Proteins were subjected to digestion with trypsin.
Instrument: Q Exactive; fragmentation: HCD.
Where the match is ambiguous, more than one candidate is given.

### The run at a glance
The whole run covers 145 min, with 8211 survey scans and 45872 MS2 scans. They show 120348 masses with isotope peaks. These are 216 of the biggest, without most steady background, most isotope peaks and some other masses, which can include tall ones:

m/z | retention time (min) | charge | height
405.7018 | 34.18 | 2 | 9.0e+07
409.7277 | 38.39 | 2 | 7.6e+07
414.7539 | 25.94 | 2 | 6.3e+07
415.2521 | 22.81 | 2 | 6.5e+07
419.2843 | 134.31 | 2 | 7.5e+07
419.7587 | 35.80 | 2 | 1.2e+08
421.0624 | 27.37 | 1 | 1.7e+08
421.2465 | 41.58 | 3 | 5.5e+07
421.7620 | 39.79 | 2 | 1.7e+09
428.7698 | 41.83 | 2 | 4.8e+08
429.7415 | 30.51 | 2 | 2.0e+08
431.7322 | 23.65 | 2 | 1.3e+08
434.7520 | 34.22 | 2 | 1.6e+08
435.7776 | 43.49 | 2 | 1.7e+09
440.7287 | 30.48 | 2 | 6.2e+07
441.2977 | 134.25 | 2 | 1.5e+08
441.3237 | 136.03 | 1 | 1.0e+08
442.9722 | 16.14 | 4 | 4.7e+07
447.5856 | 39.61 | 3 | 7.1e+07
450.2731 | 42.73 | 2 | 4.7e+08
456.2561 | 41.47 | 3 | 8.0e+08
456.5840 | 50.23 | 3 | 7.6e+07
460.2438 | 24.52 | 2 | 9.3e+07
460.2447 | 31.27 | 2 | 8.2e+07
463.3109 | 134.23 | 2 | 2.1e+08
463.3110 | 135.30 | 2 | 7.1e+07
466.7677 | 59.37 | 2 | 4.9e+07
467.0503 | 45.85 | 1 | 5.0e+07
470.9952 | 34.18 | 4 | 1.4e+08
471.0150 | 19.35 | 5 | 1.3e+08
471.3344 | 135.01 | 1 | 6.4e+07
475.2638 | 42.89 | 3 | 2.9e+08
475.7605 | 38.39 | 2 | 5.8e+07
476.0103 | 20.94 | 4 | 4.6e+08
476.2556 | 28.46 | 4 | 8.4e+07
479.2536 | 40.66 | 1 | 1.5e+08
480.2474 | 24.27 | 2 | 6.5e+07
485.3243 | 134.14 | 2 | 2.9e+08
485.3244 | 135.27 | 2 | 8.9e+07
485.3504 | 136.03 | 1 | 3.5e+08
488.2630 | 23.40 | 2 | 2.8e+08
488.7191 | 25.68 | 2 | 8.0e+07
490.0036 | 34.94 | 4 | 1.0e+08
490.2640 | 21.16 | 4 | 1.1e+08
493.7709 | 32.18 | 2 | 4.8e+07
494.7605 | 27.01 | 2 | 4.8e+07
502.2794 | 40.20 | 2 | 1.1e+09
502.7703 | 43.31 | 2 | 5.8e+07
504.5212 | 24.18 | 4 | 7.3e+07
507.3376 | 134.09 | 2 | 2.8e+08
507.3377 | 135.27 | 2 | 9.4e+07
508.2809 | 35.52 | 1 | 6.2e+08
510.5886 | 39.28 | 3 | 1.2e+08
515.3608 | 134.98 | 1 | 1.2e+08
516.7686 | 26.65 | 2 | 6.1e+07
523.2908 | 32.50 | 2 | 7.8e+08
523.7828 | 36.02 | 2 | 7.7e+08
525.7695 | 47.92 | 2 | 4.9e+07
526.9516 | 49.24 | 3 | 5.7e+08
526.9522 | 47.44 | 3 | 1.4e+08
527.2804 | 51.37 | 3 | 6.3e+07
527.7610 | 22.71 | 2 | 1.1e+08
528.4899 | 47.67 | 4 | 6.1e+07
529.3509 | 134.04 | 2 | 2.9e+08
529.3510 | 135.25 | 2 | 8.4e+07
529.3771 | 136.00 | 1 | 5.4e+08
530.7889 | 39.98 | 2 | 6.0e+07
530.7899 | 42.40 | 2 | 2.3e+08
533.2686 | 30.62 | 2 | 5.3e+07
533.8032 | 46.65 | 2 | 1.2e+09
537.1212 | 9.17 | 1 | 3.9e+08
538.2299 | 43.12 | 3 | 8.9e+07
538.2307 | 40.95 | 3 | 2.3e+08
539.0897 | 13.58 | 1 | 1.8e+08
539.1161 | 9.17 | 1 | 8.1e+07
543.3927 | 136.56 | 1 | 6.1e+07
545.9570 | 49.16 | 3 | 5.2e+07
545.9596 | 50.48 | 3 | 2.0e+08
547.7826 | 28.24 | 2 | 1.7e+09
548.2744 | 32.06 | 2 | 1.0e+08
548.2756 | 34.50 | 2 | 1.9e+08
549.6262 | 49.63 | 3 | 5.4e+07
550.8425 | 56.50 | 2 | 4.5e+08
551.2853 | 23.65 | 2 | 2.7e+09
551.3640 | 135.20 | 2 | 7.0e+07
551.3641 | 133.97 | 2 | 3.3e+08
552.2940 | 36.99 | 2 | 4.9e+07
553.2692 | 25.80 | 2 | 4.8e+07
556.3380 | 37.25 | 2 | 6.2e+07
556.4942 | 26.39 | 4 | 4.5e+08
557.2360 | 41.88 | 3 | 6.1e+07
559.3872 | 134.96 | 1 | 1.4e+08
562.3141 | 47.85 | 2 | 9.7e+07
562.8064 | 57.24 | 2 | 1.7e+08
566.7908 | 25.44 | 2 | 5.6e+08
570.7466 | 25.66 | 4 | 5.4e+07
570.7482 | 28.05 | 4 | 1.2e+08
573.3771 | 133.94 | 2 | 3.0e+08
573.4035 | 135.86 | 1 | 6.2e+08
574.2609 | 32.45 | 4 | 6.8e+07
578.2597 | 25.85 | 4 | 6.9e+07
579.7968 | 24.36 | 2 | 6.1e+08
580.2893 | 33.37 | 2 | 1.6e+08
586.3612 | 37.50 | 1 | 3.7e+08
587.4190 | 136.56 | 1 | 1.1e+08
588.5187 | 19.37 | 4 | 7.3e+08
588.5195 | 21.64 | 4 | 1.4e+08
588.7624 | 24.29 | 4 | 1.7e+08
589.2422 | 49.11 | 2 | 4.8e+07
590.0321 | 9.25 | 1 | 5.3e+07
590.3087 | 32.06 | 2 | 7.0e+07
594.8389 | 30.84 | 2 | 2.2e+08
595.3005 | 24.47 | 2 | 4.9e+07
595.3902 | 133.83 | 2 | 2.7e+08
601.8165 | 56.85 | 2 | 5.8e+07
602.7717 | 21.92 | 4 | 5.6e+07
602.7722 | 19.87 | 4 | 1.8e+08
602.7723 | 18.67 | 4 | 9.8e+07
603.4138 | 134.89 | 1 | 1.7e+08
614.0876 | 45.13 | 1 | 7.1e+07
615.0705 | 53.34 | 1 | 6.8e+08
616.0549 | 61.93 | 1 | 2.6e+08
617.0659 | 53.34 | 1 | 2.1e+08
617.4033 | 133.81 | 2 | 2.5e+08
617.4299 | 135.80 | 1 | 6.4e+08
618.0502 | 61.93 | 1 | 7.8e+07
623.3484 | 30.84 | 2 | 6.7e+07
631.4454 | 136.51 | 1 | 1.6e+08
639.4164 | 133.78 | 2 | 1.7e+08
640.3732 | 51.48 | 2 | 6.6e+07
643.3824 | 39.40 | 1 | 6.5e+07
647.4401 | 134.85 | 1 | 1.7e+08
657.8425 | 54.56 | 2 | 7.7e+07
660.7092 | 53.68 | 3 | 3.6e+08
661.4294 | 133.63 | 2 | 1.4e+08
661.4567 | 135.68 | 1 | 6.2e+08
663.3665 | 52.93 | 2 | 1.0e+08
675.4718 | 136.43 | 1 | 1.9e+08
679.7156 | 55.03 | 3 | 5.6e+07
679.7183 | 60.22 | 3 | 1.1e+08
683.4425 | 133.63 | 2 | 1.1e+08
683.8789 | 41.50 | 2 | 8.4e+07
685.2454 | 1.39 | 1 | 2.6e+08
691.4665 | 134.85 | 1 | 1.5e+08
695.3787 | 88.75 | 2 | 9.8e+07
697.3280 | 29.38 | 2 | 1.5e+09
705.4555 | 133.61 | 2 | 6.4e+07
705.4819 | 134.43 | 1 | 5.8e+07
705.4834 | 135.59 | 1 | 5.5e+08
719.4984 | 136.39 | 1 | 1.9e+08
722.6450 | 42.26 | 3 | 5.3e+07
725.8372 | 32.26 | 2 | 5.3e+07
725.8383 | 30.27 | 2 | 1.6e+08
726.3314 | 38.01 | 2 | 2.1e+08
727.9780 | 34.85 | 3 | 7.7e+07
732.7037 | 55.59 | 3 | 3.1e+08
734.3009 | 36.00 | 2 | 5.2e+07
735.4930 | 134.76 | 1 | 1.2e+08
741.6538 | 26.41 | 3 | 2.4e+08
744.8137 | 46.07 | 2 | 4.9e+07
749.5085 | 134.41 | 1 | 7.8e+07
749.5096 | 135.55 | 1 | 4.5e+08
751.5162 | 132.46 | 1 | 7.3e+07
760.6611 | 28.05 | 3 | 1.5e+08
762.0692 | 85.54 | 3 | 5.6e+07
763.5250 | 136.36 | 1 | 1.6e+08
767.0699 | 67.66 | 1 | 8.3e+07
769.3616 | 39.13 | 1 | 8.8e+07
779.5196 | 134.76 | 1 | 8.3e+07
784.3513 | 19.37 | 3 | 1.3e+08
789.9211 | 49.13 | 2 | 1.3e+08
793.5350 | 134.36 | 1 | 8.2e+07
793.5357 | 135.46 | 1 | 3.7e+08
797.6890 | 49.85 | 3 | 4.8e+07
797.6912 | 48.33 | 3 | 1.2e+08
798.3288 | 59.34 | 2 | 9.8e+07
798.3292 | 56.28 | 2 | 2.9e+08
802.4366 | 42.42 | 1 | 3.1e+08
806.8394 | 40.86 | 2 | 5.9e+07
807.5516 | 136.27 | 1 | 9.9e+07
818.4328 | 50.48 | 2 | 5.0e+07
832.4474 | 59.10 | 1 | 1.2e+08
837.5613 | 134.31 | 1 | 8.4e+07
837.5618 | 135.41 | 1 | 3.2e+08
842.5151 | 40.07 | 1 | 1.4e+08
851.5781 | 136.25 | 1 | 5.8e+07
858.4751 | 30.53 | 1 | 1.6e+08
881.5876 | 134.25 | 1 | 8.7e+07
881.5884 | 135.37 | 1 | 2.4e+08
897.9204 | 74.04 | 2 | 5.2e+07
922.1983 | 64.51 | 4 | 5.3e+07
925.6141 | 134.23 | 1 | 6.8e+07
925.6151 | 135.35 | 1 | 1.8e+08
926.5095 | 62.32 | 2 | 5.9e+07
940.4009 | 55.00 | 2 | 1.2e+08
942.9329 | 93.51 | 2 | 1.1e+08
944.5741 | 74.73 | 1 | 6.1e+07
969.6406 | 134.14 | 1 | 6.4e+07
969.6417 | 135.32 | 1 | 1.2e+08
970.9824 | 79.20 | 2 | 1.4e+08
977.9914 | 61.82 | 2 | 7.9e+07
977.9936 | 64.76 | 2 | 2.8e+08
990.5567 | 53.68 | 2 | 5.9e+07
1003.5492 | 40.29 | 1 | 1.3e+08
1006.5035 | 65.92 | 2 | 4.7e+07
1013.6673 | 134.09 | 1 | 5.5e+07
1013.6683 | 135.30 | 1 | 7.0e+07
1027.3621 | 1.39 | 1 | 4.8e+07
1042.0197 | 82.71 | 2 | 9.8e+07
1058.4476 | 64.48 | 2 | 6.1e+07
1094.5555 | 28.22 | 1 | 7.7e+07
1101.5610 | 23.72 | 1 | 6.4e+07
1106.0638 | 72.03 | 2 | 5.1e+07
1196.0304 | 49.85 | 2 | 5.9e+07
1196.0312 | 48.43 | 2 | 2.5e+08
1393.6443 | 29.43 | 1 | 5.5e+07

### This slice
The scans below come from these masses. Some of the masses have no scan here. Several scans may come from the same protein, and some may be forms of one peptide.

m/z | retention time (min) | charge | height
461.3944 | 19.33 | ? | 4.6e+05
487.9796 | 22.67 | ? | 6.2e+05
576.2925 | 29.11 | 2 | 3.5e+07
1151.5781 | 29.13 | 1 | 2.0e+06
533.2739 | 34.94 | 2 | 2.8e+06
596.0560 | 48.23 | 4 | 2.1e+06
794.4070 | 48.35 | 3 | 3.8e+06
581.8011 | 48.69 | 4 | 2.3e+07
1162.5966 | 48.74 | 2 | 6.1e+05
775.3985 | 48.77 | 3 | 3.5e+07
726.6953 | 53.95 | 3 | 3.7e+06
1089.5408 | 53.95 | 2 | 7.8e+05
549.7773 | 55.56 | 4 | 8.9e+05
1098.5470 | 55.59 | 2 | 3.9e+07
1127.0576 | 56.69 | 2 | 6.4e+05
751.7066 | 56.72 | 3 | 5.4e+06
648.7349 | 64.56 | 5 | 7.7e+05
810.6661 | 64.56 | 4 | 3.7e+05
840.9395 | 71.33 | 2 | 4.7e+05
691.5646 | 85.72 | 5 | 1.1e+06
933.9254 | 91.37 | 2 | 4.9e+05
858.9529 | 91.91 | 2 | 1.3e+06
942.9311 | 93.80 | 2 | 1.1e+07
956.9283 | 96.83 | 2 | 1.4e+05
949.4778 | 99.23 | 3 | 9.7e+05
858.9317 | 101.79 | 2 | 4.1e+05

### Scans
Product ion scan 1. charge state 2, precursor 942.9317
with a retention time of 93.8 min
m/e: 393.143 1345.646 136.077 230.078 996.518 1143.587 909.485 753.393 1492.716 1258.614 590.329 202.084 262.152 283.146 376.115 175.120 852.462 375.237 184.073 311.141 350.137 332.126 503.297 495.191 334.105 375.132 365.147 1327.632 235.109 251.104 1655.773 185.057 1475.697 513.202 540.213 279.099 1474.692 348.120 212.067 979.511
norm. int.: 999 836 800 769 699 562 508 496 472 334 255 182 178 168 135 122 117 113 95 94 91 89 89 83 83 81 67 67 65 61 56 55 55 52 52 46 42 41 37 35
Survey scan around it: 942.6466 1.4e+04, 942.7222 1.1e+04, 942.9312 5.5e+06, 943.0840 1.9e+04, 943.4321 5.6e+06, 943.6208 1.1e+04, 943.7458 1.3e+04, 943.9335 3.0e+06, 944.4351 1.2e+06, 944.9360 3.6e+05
Top candidate: NDYFSDFSGVYSQISR
How sure: 99%
Alternative assignments: none in contention
Annotated peaks: y1 +R = 175.120, y2 +S = 262.152, y3 +I = 375.237, y4 +Q = 503.297, y5 +S = 590.329, y6 +Y = 753.393, y7 +V = 852.462, y8 +G = 909.485, y9 +S = 996.518, y10 +F = 1143.587, y11 +D = 1258.614, y12 +S = 1345.646, y13 +F = 1492.716, y14 +Y = 1655.773, b2 +ND = 230.078, b3 +Y = 393.143, b4 +F = 540.213, y12-H2O = 1327.632, y13-NH3 = 1475.697, b2-H2O = 212.067, b3-H2O = 375.132, b3-NH3 = 376.115, a2 = 202.084, a3 = 365.147, internal-FS = 235.109, internal-YS = 251.104, internal-DY = 279.099, internal-YF-CO = 283.146, internal-YF = 311.141, internal-FSD-H2O = 332.126, internal-FSD = 350.137, internal-DYFS = 513.202, immonium Y = 136.077

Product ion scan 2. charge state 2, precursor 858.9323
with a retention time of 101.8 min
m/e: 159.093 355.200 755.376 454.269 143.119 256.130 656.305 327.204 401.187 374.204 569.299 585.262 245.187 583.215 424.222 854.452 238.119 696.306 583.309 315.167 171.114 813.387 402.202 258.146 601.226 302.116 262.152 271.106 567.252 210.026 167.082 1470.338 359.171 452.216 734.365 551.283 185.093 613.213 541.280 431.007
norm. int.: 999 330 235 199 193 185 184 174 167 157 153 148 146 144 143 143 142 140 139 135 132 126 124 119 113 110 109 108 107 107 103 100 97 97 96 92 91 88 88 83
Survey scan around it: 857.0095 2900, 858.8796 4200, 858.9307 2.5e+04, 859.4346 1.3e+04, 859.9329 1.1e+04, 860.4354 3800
Top candidate: VDWPSAVVEGGSSGSGLL
How sure: 90%
Alternative assignments: none in contention
Annotated peaks: y2 +LL = 245.187, y9 = 734.365, b3 +VDW = 401.187, b5 +PS = 585.262, b6 +A = 656.305, b7 +V = 755.376, b8 +V = 854.452, b5-H2O = 567.252, internal-PSA-H2O = 238.119, internal-PSA = 256.130, internal-SAV = 258.146, internal-GSGL = 315.167, internal-PSAV = 355.200, internal-PSAVV = 454.269, internal-PSAVVE = 583.309, immonium W = 159.093

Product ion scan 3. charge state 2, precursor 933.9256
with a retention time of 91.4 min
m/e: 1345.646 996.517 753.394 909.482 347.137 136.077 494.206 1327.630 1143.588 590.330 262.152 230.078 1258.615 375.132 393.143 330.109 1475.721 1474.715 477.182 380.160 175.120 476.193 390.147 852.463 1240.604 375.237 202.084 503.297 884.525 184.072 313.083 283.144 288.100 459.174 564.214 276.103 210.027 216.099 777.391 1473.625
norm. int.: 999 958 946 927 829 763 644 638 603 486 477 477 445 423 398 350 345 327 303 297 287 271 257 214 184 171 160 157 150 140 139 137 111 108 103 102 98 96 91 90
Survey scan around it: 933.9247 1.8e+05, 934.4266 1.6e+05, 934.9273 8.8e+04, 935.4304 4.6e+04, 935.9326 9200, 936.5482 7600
Compared with scan 1, the neutral mass is about 18.01 Da lighter. The peaks in common include scan 1's y3, y4, y5, y6, y7, y8, y9 and y10. Moved by the same mass: scan 1's y11 to 1240.604, y12 to 1327.630, y13 to 1474.715.
Top candidate: NDYFSD(-h2o)FSGVYSQISR
How sure: 55%
Alternative assignments: NDYFS(-h2o)DFSGVYSQISR - 30%
Annotated peaks (first sequence): y1 +R = 175.120, y2 +S = 262.152, y3 +I = 375.237, y4 +Q = 503.297, y5 +S = 590.330, y6 +Y = 753.394, y7 +V = 852.463, y8 +G = 909.482, y9 +S = 996.517, y10 +F = 1143.588, y11 +D(-h2o) = 1240.604, y12 +S = 1327.630, y13 +F = 1474.715, b2 +ND = 230.078, b3 +Y = 393.143, b3-H2O = 375.132, a2 = 202.084, internal-SQ = 216.099, immonium Y = 136.077, y13 13C = 1475.721

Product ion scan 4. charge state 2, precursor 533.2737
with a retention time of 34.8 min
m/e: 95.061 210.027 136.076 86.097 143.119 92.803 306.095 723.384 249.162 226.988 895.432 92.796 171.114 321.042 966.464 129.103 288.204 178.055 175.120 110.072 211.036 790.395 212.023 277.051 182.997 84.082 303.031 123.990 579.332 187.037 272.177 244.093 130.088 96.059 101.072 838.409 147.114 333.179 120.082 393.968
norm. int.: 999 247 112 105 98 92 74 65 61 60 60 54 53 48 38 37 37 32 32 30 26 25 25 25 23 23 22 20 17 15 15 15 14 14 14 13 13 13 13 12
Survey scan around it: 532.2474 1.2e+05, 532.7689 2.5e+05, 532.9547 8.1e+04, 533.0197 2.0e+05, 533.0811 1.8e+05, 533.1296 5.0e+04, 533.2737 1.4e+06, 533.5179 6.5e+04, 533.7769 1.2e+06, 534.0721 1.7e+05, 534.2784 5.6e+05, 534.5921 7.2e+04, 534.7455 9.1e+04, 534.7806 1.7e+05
Top candidate: VAGDGSYQLR
How sure: 95%
Alternative assignments: none in contention
Annotated peaks: y1 +R = 175.120, y2 +L = 288.204, y4 +YQ = 579.332, y6 +GS = 723.384, y7 +D = 838.409, y8 +G = 895.432, y9 +A = 966.464, b2 +VA = 171.114, a2 = 143.119, internal-AGD = 244.093, immonium L/I = 86.097, immonium Q = 101.072, immonium Y = 136.076

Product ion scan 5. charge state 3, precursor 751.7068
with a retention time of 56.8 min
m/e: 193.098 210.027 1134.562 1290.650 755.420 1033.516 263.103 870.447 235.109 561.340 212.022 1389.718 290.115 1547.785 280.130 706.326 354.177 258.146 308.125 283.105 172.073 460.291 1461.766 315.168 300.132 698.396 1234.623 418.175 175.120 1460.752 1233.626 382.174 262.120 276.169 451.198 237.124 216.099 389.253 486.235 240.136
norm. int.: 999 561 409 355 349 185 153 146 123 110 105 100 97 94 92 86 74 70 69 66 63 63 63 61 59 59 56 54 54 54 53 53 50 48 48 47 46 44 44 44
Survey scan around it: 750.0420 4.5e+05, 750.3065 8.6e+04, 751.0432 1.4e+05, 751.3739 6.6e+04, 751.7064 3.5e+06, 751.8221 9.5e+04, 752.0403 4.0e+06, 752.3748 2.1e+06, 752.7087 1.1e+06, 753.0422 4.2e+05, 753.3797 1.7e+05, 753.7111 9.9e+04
Top candidate: (cam)-YSQGNVSAVGVTYDGHTALTR
How sure: 75%
Alternative assignments: none in contention
Annotated peaks: y1 +R = 175.120, y2 +T = 276.169, y3 +L = 389.253, y4 +A = 460.291, y5 +T = 561.340, y6 +H = 698.396, y7 +G = 755.420, y8 +D = 870.447, y9 +Y = 1033.516, y10 +T = 1134.562, y11 +V = 1233.626, y12 +G = 1290.650, y13 +V = 1389.718, y14 +A = 1460.752, y15 +S = 1547.785, b2 +(cam)-YS = 308.125, b6 = 706.326, b2-H2O = 290.115, b3-H2O = 418.175, a1 = 193.098, a2 = 280.130, internal-GN = 172.073, internal-SQ = 216.099, internal-VSA-H2O = 240.136, internal-VSA = 258.146, internal-QGN = 300.132, internal-SAVG = 315.168, y11 13C = 1234.623, y14 13C = 1461.766

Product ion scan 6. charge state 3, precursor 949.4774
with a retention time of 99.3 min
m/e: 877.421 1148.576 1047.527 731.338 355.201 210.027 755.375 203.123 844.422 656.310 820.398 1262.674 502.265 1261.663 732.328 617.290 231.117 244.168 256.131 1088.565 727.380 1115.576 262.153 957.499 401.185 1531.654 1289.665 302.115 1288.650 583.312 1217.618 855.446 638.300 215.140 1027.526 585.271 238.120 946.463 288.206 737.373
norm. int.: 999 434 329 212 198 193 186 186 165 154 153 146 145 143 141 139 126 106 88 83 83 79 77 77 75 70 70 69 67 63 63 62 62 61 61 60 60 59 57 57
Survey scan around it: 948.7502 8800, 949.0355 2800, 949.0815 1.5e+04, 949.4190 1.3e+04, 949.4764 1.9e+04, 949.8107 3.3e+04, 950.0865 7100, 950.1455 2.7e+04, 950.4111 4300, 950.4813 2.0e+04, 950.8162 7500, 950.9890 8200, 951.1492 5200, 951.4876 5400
Top candidate: VDWPSAVVEGGSSGSGLLTVAGD(-h2o)GSYQLR
How sure: 30%
Alternative assignments: VDWPSAVVEGGSSGSGLLTVAGDGS(-h2o)YQLR - 10%
Annotated peaks (first sequence): y2 +LR = 288.206, y7 = 820.398, y8 +G = 877.421, y10 +VA = 1047.527, y11 +T = 1148.576, y12 +L = 1261.663, b3 +VDW = 401.185, b5 +PS = 585.271, b6 +A = 656.310, b7 +V = 755.375, b6-H2O = 638.300, b7-H2O = 737.373, a7 = 727.380, internal-LT = 215.140, internal-PSA-H2O = 238.120, internal-PSA = 256.131, internal-DW = 302.115, internal-PSAV = 355.201, internal-PSAVVE = 583.312, y12 13C = 1262.674

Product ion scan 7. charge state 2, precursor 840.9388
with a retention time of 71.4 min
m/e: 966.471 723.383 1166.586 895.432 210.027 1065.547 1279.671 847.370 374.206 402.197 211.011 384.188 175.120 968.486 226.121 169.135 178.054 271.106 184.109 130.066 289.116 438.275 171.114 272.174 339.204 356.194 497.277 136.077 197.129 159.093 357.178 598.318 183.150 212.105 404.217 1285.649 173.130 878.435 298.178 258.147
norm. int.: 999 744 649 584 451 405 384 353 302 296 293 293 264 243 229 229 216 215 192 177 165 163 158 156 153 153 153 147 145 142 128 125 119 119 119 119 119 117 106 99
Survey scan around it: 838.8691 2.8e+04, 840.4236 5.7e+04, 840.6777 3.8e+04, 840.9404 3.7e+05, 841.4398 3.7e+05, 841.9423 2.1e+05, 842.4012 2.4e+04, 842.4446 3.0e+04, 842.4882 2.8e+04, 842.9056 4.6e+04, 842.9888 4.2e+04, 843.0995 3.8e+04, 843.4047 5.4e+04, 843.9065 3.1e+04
Against scan 4, the neutral mass is about 615.33 Da heavier. The peaks in common include that scan's y1, y6, y8 and y9.
Top candidate: SGSGLLTVAGDGSYQLR
How sure: 99%
Alternative assignments: none in contention
Annotated peaks: y1 +R = 175.120, y6 = 723.383, y8 +GD = 895.432, y9 +A = 966.471, y10 +V = 1065.547, y11 +T = 1166.586, y12 +L = 1279.671, b4 = 289.116, b5 +L = 402.197, b4-H2O = 271.106, b5-H2O = 384.188, b6-H2O = 497.277, b7-H2O = 598.318, a5 = 374.206, internal-GL = 171.114, internal-SGL = 258.147, immonium Y = 136.077

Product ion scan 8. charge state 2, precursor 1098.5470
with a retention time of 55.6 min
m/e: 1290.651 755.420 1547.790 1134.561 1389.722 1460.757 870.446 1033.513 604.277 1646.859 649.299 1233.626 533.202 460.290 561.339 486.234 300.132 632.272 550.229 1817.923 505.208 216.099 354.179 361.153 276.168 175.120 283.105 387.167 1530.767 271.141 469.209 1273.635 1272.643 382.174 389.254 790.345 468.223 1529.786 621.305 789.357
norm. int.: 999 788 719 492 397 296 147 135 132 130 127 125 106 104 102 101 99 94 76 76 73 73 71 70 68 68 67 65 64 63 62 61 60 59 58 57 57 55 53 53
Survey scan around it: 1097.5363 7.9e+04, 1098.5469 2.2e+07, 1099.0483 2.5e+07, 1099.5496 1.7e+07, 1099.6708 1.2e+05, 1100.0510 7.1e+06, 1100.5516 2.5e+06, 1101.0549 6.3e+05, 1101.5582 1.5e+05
Top candidate: YSQGNVSAVGVTYDGHTALTR
How sure: 99%
Alternative assignments: none in contention
Annotated peaks: y1 +R = 175.120, y2 +T = 276.168, y3 +L = 389.254, y4 +A = 460.290, y5 +T = 561.339, y7 +GH = 755.420, y8 +D = 870.446, y9 +Y = 1033.513, y10 +T = 1134.561, y11 +V = 1233.626, y12 +G = 1290.651, y13 +V = 1389.722, y14 +A = 1460.757, y15 +S = 1547.790, y16 +V = 1646.859, y18 +GN = 1817.923, b5 = 550.229, b6 +V = 649.299, y12-H2O = 1272.643, y12-NH3 = 1273.635, y15-H2O = 1529.786, y15-NH3 = 1530.767, b3-H2O = 361.153, b5-NH3 = 533.202, b6-NH3 = 632.272, b8-H2O = 789.357, b8-NH3 = 790.345, a6 = 621.305, internal-SQ = 216.099, internal-GNV = 271.141, internal-QGN = 300.132, internal-SQGN = 387.167

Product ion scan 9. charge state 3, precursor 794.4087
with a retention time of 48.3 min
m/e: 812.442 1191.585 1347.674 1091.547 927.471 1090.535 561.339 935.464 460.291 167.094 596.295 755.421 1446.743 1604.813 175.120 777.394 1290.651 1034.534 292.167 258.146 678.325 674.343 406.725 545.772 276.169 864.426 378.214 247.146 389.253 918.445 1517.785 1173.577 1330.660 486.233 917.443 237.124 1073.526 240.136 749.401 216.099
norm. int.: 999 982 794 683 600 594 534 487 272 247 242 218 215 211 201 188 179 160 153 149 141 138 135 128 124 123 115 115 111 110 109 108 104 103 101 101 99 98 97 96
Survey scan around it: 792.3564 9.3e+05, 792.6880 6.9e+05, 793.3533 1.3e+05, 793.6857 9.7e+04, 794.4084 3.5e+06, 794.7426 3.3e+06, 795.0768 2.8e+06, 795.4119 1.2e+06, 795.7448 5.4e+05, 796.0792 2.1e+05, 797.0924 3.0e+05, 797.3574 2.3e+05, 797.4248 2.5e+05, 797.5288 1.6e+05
Against scan 8, the neutral mass is about 185.12 Da heavier. Shared peaks include that scan's y1, y2, y3, y4 and y5.
Top candidate: KYSQGNVSAVGVTYDGH(cam)TALTR
How sure: 90%
Alternative assignments: none in contention
Annotated peaks: y1 +R = 175.120, y2 +T = 276.169, y3 +L = 389.253, y4 +A = 460.291, y5 +T = 561.339, y6 +H(cam) = 755.421, y6++ = 378.214, y7 +G = 812.442, y7++ = 406.725, y8 +D = 927.471, y9 +Y = 1090.535, y9++ = 545.772, y10 +T = 1191.585, y10++ = 596.295, y11 +V = 1290.651, y12 +G = 1347.674, y12++ = 674.343, y13 +V = 1446.743, y14 +A = 1517.785, y15 +S = 1604.813, b2 +KY = 292.167, b6 = 678.325, b7 +V = 777.394, b8 +S = 864.426, b9 +A = 935.464, b10 +V = 1034.534, b11 +G = 1091.547, b9-NH3 = 918.445, a7 = 749.401, internal-SQ = 216.099, internal-VSA-H2O = 240.136, internal-VSA = 258.146

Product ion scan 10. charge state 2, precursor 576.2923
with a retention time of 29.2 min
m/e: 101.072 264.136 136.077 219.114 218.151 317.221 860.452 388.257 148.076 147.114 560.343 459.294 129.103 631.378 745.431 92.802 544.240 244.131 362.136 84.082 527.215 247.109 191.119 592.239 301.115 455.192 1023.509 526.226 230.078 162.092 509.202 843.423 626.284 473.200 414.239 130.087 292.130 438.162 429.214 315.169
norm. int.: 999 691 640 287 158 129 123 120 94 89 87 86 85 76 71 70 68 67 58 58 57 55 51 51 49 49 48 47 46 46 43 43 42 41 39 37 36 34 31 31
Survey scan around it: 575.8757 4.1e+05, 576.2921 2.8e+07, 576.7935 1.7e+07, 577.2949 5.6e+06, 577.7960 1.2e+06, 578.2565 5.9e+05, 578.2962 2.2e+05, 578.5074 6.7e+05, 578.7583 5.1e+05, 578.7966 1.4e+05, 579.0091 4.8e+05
Top candidate: (cam)-AYDNATAAVAK
How sure: 85%
Alternative assignments: none in contention
Annotated peaks: y1 +K = 147.114, y2 +A = 218.151, y3 +V = 317.221, y4 +A = 388.257, y5 +A = 459.294, y6 +T = 560.343, y7 +A = 631.378, y8 +N = 745.431, y9 +D = 860.452, y10 +Y = 1023.509, b2 +(cam)-AY = 292.130, b5 +DNA = 592.239, y1-H2O = 129.103, y1-NH3 = 130.087, y9-NH3 = 843.423, a1 = 101.072, a2 = 264.136, internal-DN = 230.078, internal-ATA = 244.131, internal-DNA = 301.115, internal-ATAA = 315.169, immonium K-NH3 = 84.082, immonium Y = 136.077

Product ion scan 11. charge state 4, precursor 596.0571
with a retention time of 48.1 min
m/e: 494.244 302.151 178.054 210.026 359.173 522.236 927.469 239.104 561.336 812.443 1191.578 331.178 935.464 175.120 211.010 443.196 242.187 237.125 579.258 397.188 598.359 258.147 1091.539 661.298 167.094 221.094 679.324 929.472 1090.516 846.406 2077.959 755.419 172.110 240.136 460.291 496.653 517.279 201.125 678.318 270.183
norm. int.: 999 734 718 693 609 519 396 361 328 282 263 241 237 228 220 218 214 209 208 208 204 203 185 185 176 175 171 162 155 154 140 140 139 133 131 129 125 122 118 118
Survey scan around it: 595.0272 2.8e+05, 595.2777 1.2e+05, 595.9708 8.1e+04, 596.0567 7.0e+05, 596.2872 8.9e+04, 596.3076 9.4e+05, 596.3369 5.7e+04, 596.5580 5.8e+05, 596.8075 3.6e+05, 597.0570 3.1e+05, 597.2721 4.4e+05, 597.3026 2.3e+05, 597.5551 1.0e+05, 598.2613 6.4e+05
The same neutral mass as scan 9, at another charge and at about the same time. Recurring here: that scan's y1, y4, y5, y6, y7, y8, y9 and y10.
Top candidate: KYSQGNVSAVGVTYDGH(cam)TALTR
How sure: 75%
Alternative assignments: none in contention
Annotated peaks: y1 +R = 175.120, y4 +ALT = 460.291, y5 +T = 561.336, y6 +H(cam) = 755.419, y7 +G = 812.443, y8 +D = 927.469, y9 +Y = 1090.516, y10 +T = 1191.578, b6 = 678.318, b9 +VSA = 935.464, b11 +VG = 1091.539, y18-NH3++ = 929.472, b6-NH3 = 661.298, b8-H2O = 846.406, internal-VSA-H2O = 240.136, internal-VSA = 258.147

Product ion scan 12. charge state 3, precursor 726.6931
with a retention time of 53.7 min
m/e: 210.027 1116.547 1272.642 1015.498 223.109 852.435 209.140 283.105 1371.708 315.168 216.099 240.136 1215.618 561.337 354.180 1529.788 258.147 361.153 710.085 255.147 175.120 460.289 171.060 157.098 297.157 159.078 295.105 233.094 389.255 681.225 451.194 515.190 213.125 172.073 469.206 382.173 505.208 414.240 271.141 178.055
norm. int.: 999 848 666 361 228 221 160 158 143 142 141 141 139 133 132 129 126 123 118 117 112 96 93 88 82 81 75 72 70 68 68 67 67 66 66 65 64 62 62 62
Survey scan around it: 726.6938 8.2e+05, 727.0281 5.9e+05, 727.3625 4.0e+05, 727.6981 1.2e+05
Against scan 8, this peptide measures about 18.02 Da lighter. Recurring here: scan 8's y1, y3, y4 and y5. Shifted by that mass: that scan's y8 to 852.435, y9 to 1015.498, y10 to 1116.547, y11 to 1215.618, y12 to 1272.642.
Top candidate: YSQGNVSAVGVTYD(-h2o)GHTALTR
How sure: 85%
Alternative assignments: none in contention
Annotated peaks: y1 +R = 175.120, y3 +LT = 389.255, y4 +A = 460.289, y5 +T = 561.337, y8 +D(-h2o)GH = 852.435, y9 +Y = 1015.498, y10 +T = 1116.547, y11 +V = 1215.618, y12 +G = 1272.642, y13 +V = 1371.708, y15 +SA = 1529.788, b2-H2O = 233.094, b3-H2O = 361.153, a2 = 223.109, internal-VG = 157.098, internal-SA = 159.078, internal-GN = 172.073, internal-SQ = 216.099, internal-VSA-H2O = 240.136, internal-VSA = 258.147, internal-GNV = 271.141, internal-SAVG = 315.168

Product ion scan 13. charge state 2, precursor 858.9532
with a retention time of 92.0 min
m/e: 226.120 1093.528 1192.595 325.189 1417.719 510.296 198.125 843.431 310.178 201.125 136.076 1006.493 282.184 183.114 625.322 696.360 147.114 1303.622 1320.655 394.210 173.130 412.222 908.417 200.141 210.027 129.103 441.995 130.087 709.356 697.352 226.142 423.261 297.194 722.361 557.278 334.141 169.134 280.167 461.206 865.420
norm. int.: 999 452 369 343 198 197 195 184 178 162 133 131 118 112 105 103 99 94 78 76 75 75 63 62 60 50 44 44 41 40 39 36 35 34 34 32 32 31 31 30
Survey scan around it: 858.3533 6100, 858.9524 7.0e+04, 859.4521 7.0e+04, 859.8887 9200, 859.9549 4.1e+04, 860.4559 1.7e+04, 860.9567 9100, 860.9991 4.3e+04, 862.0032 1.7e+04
Top candidate: LSVPQVSYFADSLYK
How sure: 99%
Alternative assignments: none in contention
Annotated peaks: y1 +K = 147.114, y2 +Y = 310.178, y3 +L = 423.261, y4 +S = 510.296, y5 +D = 625.322, y6 +A = 696.360, y7 +F = 843.431, y8 +Y = 1006.493, y9 +S = 1093.528, y10 +V = 1192.595, y11 +Q = 1320.655, y12 +P = 1417.719, y12++ = 709.356, b2 +LS = 201.125, y1-H2O = 129.103, y1-NH3 = 130.087, y11-NH3 = 1303.622, b2-H2O = 183.114, b3-H2O = 282.184, a2 = 173.130, internal-PQ-CO = 198.125, internal-PQ = 226.120, internal-VPQ = 325.189, internal-FAD = 334.141, internal-SVPQ = 412.222, immonium Y = 136.076

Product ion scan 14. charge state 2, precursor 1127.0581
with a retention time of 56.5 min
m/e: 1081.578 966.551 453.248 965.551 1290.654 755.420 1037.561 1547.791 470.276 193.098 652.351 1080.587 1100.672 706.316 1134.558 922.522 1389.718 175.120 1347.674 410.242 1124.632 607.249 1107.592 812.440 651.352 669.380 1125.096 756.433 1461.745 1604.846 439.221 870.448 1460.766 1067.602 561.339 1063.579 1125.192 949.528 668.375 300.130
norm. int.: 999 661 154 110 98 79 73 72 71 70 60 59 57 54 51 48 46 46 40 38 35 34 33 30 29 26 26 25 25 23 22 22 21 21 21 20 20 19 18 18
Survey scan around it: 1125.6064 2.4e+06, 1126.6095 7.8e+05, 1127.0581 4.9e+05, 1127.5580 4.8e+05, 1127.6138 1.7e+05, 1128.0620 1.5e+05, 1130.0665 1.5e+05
Against scan 8, this peptide measures about 57.02 Da heavier. The peaks in common include scan 8's y5, y7, y8, y10, y12, y13, y14 and y15. Shifted by that mass: that scan's b5 to 607.249, b6 to 706.316.
Top candidate: (cam)-YSQGNVSAVGVTYDGHTALTR
How sure: 70%
Alternative assignments: none in contention
Annotated peaks: y1 +R = 175.120, y5 = 561.339, y7 +GH = 755.420, y8 +D = 870.448, y10 +TY = 1134.558, y12 +GV = 1290.654, y13 +V = 1389.718, y14 +A = 1460.766, y15 +S = 1547.791, b5 = 607.249, b6 +V = 706.316, a1 = 193.098

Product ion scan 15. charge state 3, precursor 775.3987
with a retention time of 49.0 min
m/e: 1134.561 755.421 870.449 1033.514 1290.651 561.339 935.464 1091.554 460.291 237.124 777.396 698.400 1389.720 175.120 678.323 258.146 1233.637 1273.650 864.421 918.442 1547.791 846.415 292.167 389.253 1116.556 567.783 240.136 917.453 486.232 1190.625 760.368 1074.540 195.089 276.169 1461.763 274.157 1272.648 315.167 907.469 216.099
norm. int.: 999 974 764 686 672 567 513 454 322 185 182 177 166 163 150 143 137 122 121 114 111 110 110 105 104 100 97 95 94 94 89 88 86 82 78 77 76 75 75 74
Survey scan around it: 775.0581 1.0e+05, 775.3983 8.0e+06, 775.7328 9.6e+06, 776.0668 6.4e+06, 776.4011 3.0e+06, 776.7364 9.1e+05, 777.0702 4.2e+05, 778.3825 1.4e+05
Compared with scan 9, the neutral mass is about 57.03 Da lighter. Recurring here: that scan's b8, b9, b11, y1, y2, y3, y4 and y5. Moved by the same mass: that scan's y6 to 698.400, y7 to 755.421, y8 to 870.449, y9 to 1033.514, y10 to 1134.561.
Top candidate: KYSQGNVSAVGVTYDGHTALTR
How sure: 99%
Alternative assignments: none in contention
Annotated peaks: y1 +R = 175.120, y2 +T = 276.169, y3 +L = 389.253, y4 +A = 460.291, y5 +T = 561.339, y6 +H = 698.400, y7 +G = 755.421, y8 +D = 870.449, y9 +Y = 1033.514, y10 +T = 1134.561, y10++ = 567.783, y11 +V = 1233.637, y12 +G = 1290.651, y13 +V = 1389.720, y15 +SA = 1547.791, b2 +KY = 292.167, b6 = 678.323, b7 +V = 777.396, b8 +S = 864.421, b9 +A = 935.464, b11 +VG = 1091.554, b12 +V = 1190.625, y10-H2O = 1116.556, y12-H2O = 1272.648, b2-H2O = 274.157, b7-NH3 = 760.368, b8-H2O = 846.415, b9-H2O = 917.453, b9-NH3 = 918.442, b13-H2O = 1273.650, a9 = 907.469, internal-GH = 195.089, internal-SQ = 216.099, internal-VSA-H2O = 240.136, internal-VSA = 258.146, internal-SAVG = 315.167

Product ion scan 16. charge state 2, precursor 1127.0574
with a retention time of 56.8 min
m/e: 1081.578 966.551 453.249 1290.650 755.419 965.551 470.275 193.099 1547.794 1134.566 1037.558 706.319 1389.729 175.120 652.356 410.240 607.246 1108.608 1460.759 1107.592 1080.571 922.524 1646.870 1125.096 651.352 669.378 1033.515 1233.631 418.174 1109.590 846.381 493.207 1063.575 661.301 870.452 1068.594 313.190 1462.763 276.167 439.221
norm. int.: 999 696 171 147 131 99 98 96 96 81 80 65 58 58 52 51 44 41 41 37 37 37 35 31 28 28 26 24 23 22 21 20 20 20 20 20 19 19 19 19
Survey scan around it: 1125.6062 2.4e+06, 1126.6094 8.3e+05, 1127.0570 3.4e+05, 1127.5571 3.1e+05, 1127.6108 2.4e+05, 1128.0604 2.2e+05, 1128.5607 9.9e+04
Compared with scan 8, the neutral mass is about 57.02 Da heavier. Recurring here: scan 8's y9, y10, y11, y12, y13, y14, y15 and y16. Moved by the same mass: scan 8's b5 to 607.246, b6 to 706.319.
Top candidate: (cam)-YSQGNVSAVGVTYDGHTALTR
How sure: 75%
Alternative assignments: none in contention
Annotated peaks: y1 +R = 175.120, y2 +T = 276.167, y7 = 755.419, y8 +D = 870.452, y9 +Y = 1033.515, y10 +T = 1134.566, y11 +V = 1233.631, y12 +G = 1290.650, y13 +V = 1389.729, y14 +A = 1460.759, y15 +S = 1547.794, y16 +V = 1646.870, b4 = 493.207, b5 +N = 607.246, b6 +V = 706.319, b3-H2O = 418.174, b8-H2O = 846.381, a1 = 193.099

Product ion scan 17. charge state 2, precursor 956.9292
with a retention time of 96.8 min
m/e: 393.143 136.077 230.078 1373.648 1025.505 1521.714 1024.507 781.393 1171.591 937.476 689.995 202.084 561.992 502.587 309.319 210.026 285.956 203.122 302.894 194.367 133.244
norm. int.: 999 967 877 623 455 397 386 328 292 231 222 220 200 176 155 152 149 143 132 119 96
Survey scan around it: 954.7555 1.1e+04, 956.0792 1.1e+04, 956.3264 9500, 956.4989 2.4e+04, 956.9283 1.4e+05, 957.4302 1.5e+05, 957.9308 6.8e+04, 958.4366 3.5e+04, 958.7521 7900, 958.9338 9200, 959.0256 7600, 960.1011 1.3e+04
Top candidate: NDYFSDFSGVYSQIS(fo)R
How sure: 20%
Alternative assignments: NDYFSDFSGVYS(fo)QISR - 20%
Annotated peaks (first sequence): y6 = 781.393, y8 +GV = 937.476, y9 +S = 1024.507, y10 +F = 1171.591, y12 +SD = 1373.648, b2 +ND = 230.078, b3 +Y = 393.143, a2 = 202.084, immonium Y = 136.077, y9 13C = 1025.505

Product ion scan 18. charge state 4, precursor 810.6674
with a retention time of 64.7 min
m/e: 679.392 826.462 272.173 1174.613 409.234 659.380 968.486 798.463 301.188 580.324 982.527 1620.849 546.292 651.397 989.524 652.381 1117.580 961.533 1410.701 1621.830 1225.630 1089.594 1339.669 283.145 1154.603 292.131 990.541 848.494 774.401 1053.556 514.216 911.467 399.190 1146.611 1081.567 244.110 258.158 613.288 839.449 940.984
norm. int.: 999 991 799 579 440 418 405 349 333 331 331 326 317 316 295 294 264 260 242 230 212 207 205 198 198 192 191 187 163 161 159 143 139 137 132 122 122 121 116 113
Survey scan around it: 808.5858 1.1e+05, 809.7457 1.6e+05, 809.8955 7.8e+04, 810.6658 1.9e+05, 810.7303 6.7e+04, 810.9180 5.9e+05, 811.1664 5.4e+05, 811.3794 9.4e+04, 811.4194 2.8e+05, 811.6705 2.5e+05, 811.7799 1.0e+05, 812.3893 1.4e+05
Top candidate: RTPPAGVFYQGWSATPIANGSLGHDIHHPR
How sure: 99%
Alternative assignments: none in contention
Annotated peaks: y2 +PR = 272.173, y3 +H = 409.234, y4 +H = 546.292, y5 +I = 659.380, y6 +D = 774.401, y7 +H = 911.467, y8 +G = 968.486, y9 +L = 1081.567, y11 +GS = 1225.630, y12 +N = 1339.669, y13 +A = 1410.701, y15 +PI = 1620.849, b2 +RT = 258.158, b6 = 580.324, b7 +V = 679.392, b8 +F = 826.462, b9 +Y = 989.524, b10 +Q = 1117.580, b11 +G = 1174.613, a7 = 651.397, a8 = 798.463, a9 = 961.533, a10 = 1089.594, a11 = 1146.611, internal-GW = 244.110, internal-YQ = 292.131

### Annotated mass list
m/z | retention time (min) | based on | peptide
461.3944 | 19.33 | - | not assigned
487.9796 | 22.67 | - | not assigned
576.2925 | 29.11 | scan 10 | (cam)-AYDNATAAVAK
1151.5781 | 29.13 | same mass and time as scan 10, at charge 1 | (cam)-AYDNATAAVAK
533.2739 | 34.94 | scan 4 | VAGDGSYQLR
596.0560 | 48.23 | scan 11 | KYSQGNVSAVGVTYDGH(cam)TALTR (uncertain)
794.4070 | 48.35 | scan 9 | KYSQGNVSAVGVTYDGH(cam)TALTR
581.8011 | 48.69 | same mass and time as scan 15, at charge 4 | KYSQGNVSAVGVTYDGHTALTR
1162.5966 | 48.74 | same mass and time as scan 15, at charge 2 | KYSQGNVSAVGVTYDGHTALTR
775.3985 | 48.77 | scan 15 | KYSQGNVSAVGVTYDGHTALTR
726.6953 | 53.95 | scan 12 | YSQGNVSAVGVTYD(-h2o)GHTALTR
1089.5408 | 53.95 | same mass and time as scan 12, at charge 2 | YSQGNVSAVGVTYD(-h2o)GHTALTR
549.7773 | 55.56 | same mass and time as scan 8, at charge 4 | YSQGNVSAVGVTYDGHTALTR
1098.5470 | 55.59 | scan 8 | YSQGNVSAVGVTYDGHTALTR
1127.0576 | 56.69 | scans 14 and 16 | (cam)-YSQGNVSAVGVTYDGHTALTR (uncertain)
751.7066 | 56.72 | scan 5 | (cam)-YSQGNVSAVGVTYDGHTALTR (uncertain)
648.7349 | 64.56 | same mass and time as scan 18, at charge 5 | RTPPAGVFYQGWSATPIANGSLGHDIHHPR
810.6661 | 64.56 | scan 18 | RTPPAGVFYQGWSATPIANGSLGHDIHHPR
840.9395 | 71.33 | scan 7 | SGSGLLTVAGDGSYQLR
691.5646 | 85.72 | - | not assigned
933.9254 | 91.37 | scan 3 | NDYFSD(-h2o)FSGVYSQISR (site uncertain)
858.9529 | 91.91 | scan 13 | LSVPQVSYFADSLYK
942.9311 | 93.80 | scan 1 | NDYFSDFSGVYSQISR
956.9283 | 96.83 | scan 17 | NDYFSDFSGVYSQIS(fo)R (only a guess)
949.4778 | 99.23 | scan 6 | VDWPSAVVEGGSSGSGLLTVAGD(-h2o)GSYQLR (only a guess)
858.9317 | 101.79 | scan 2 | VDWPSAVVEGGSSGSGLL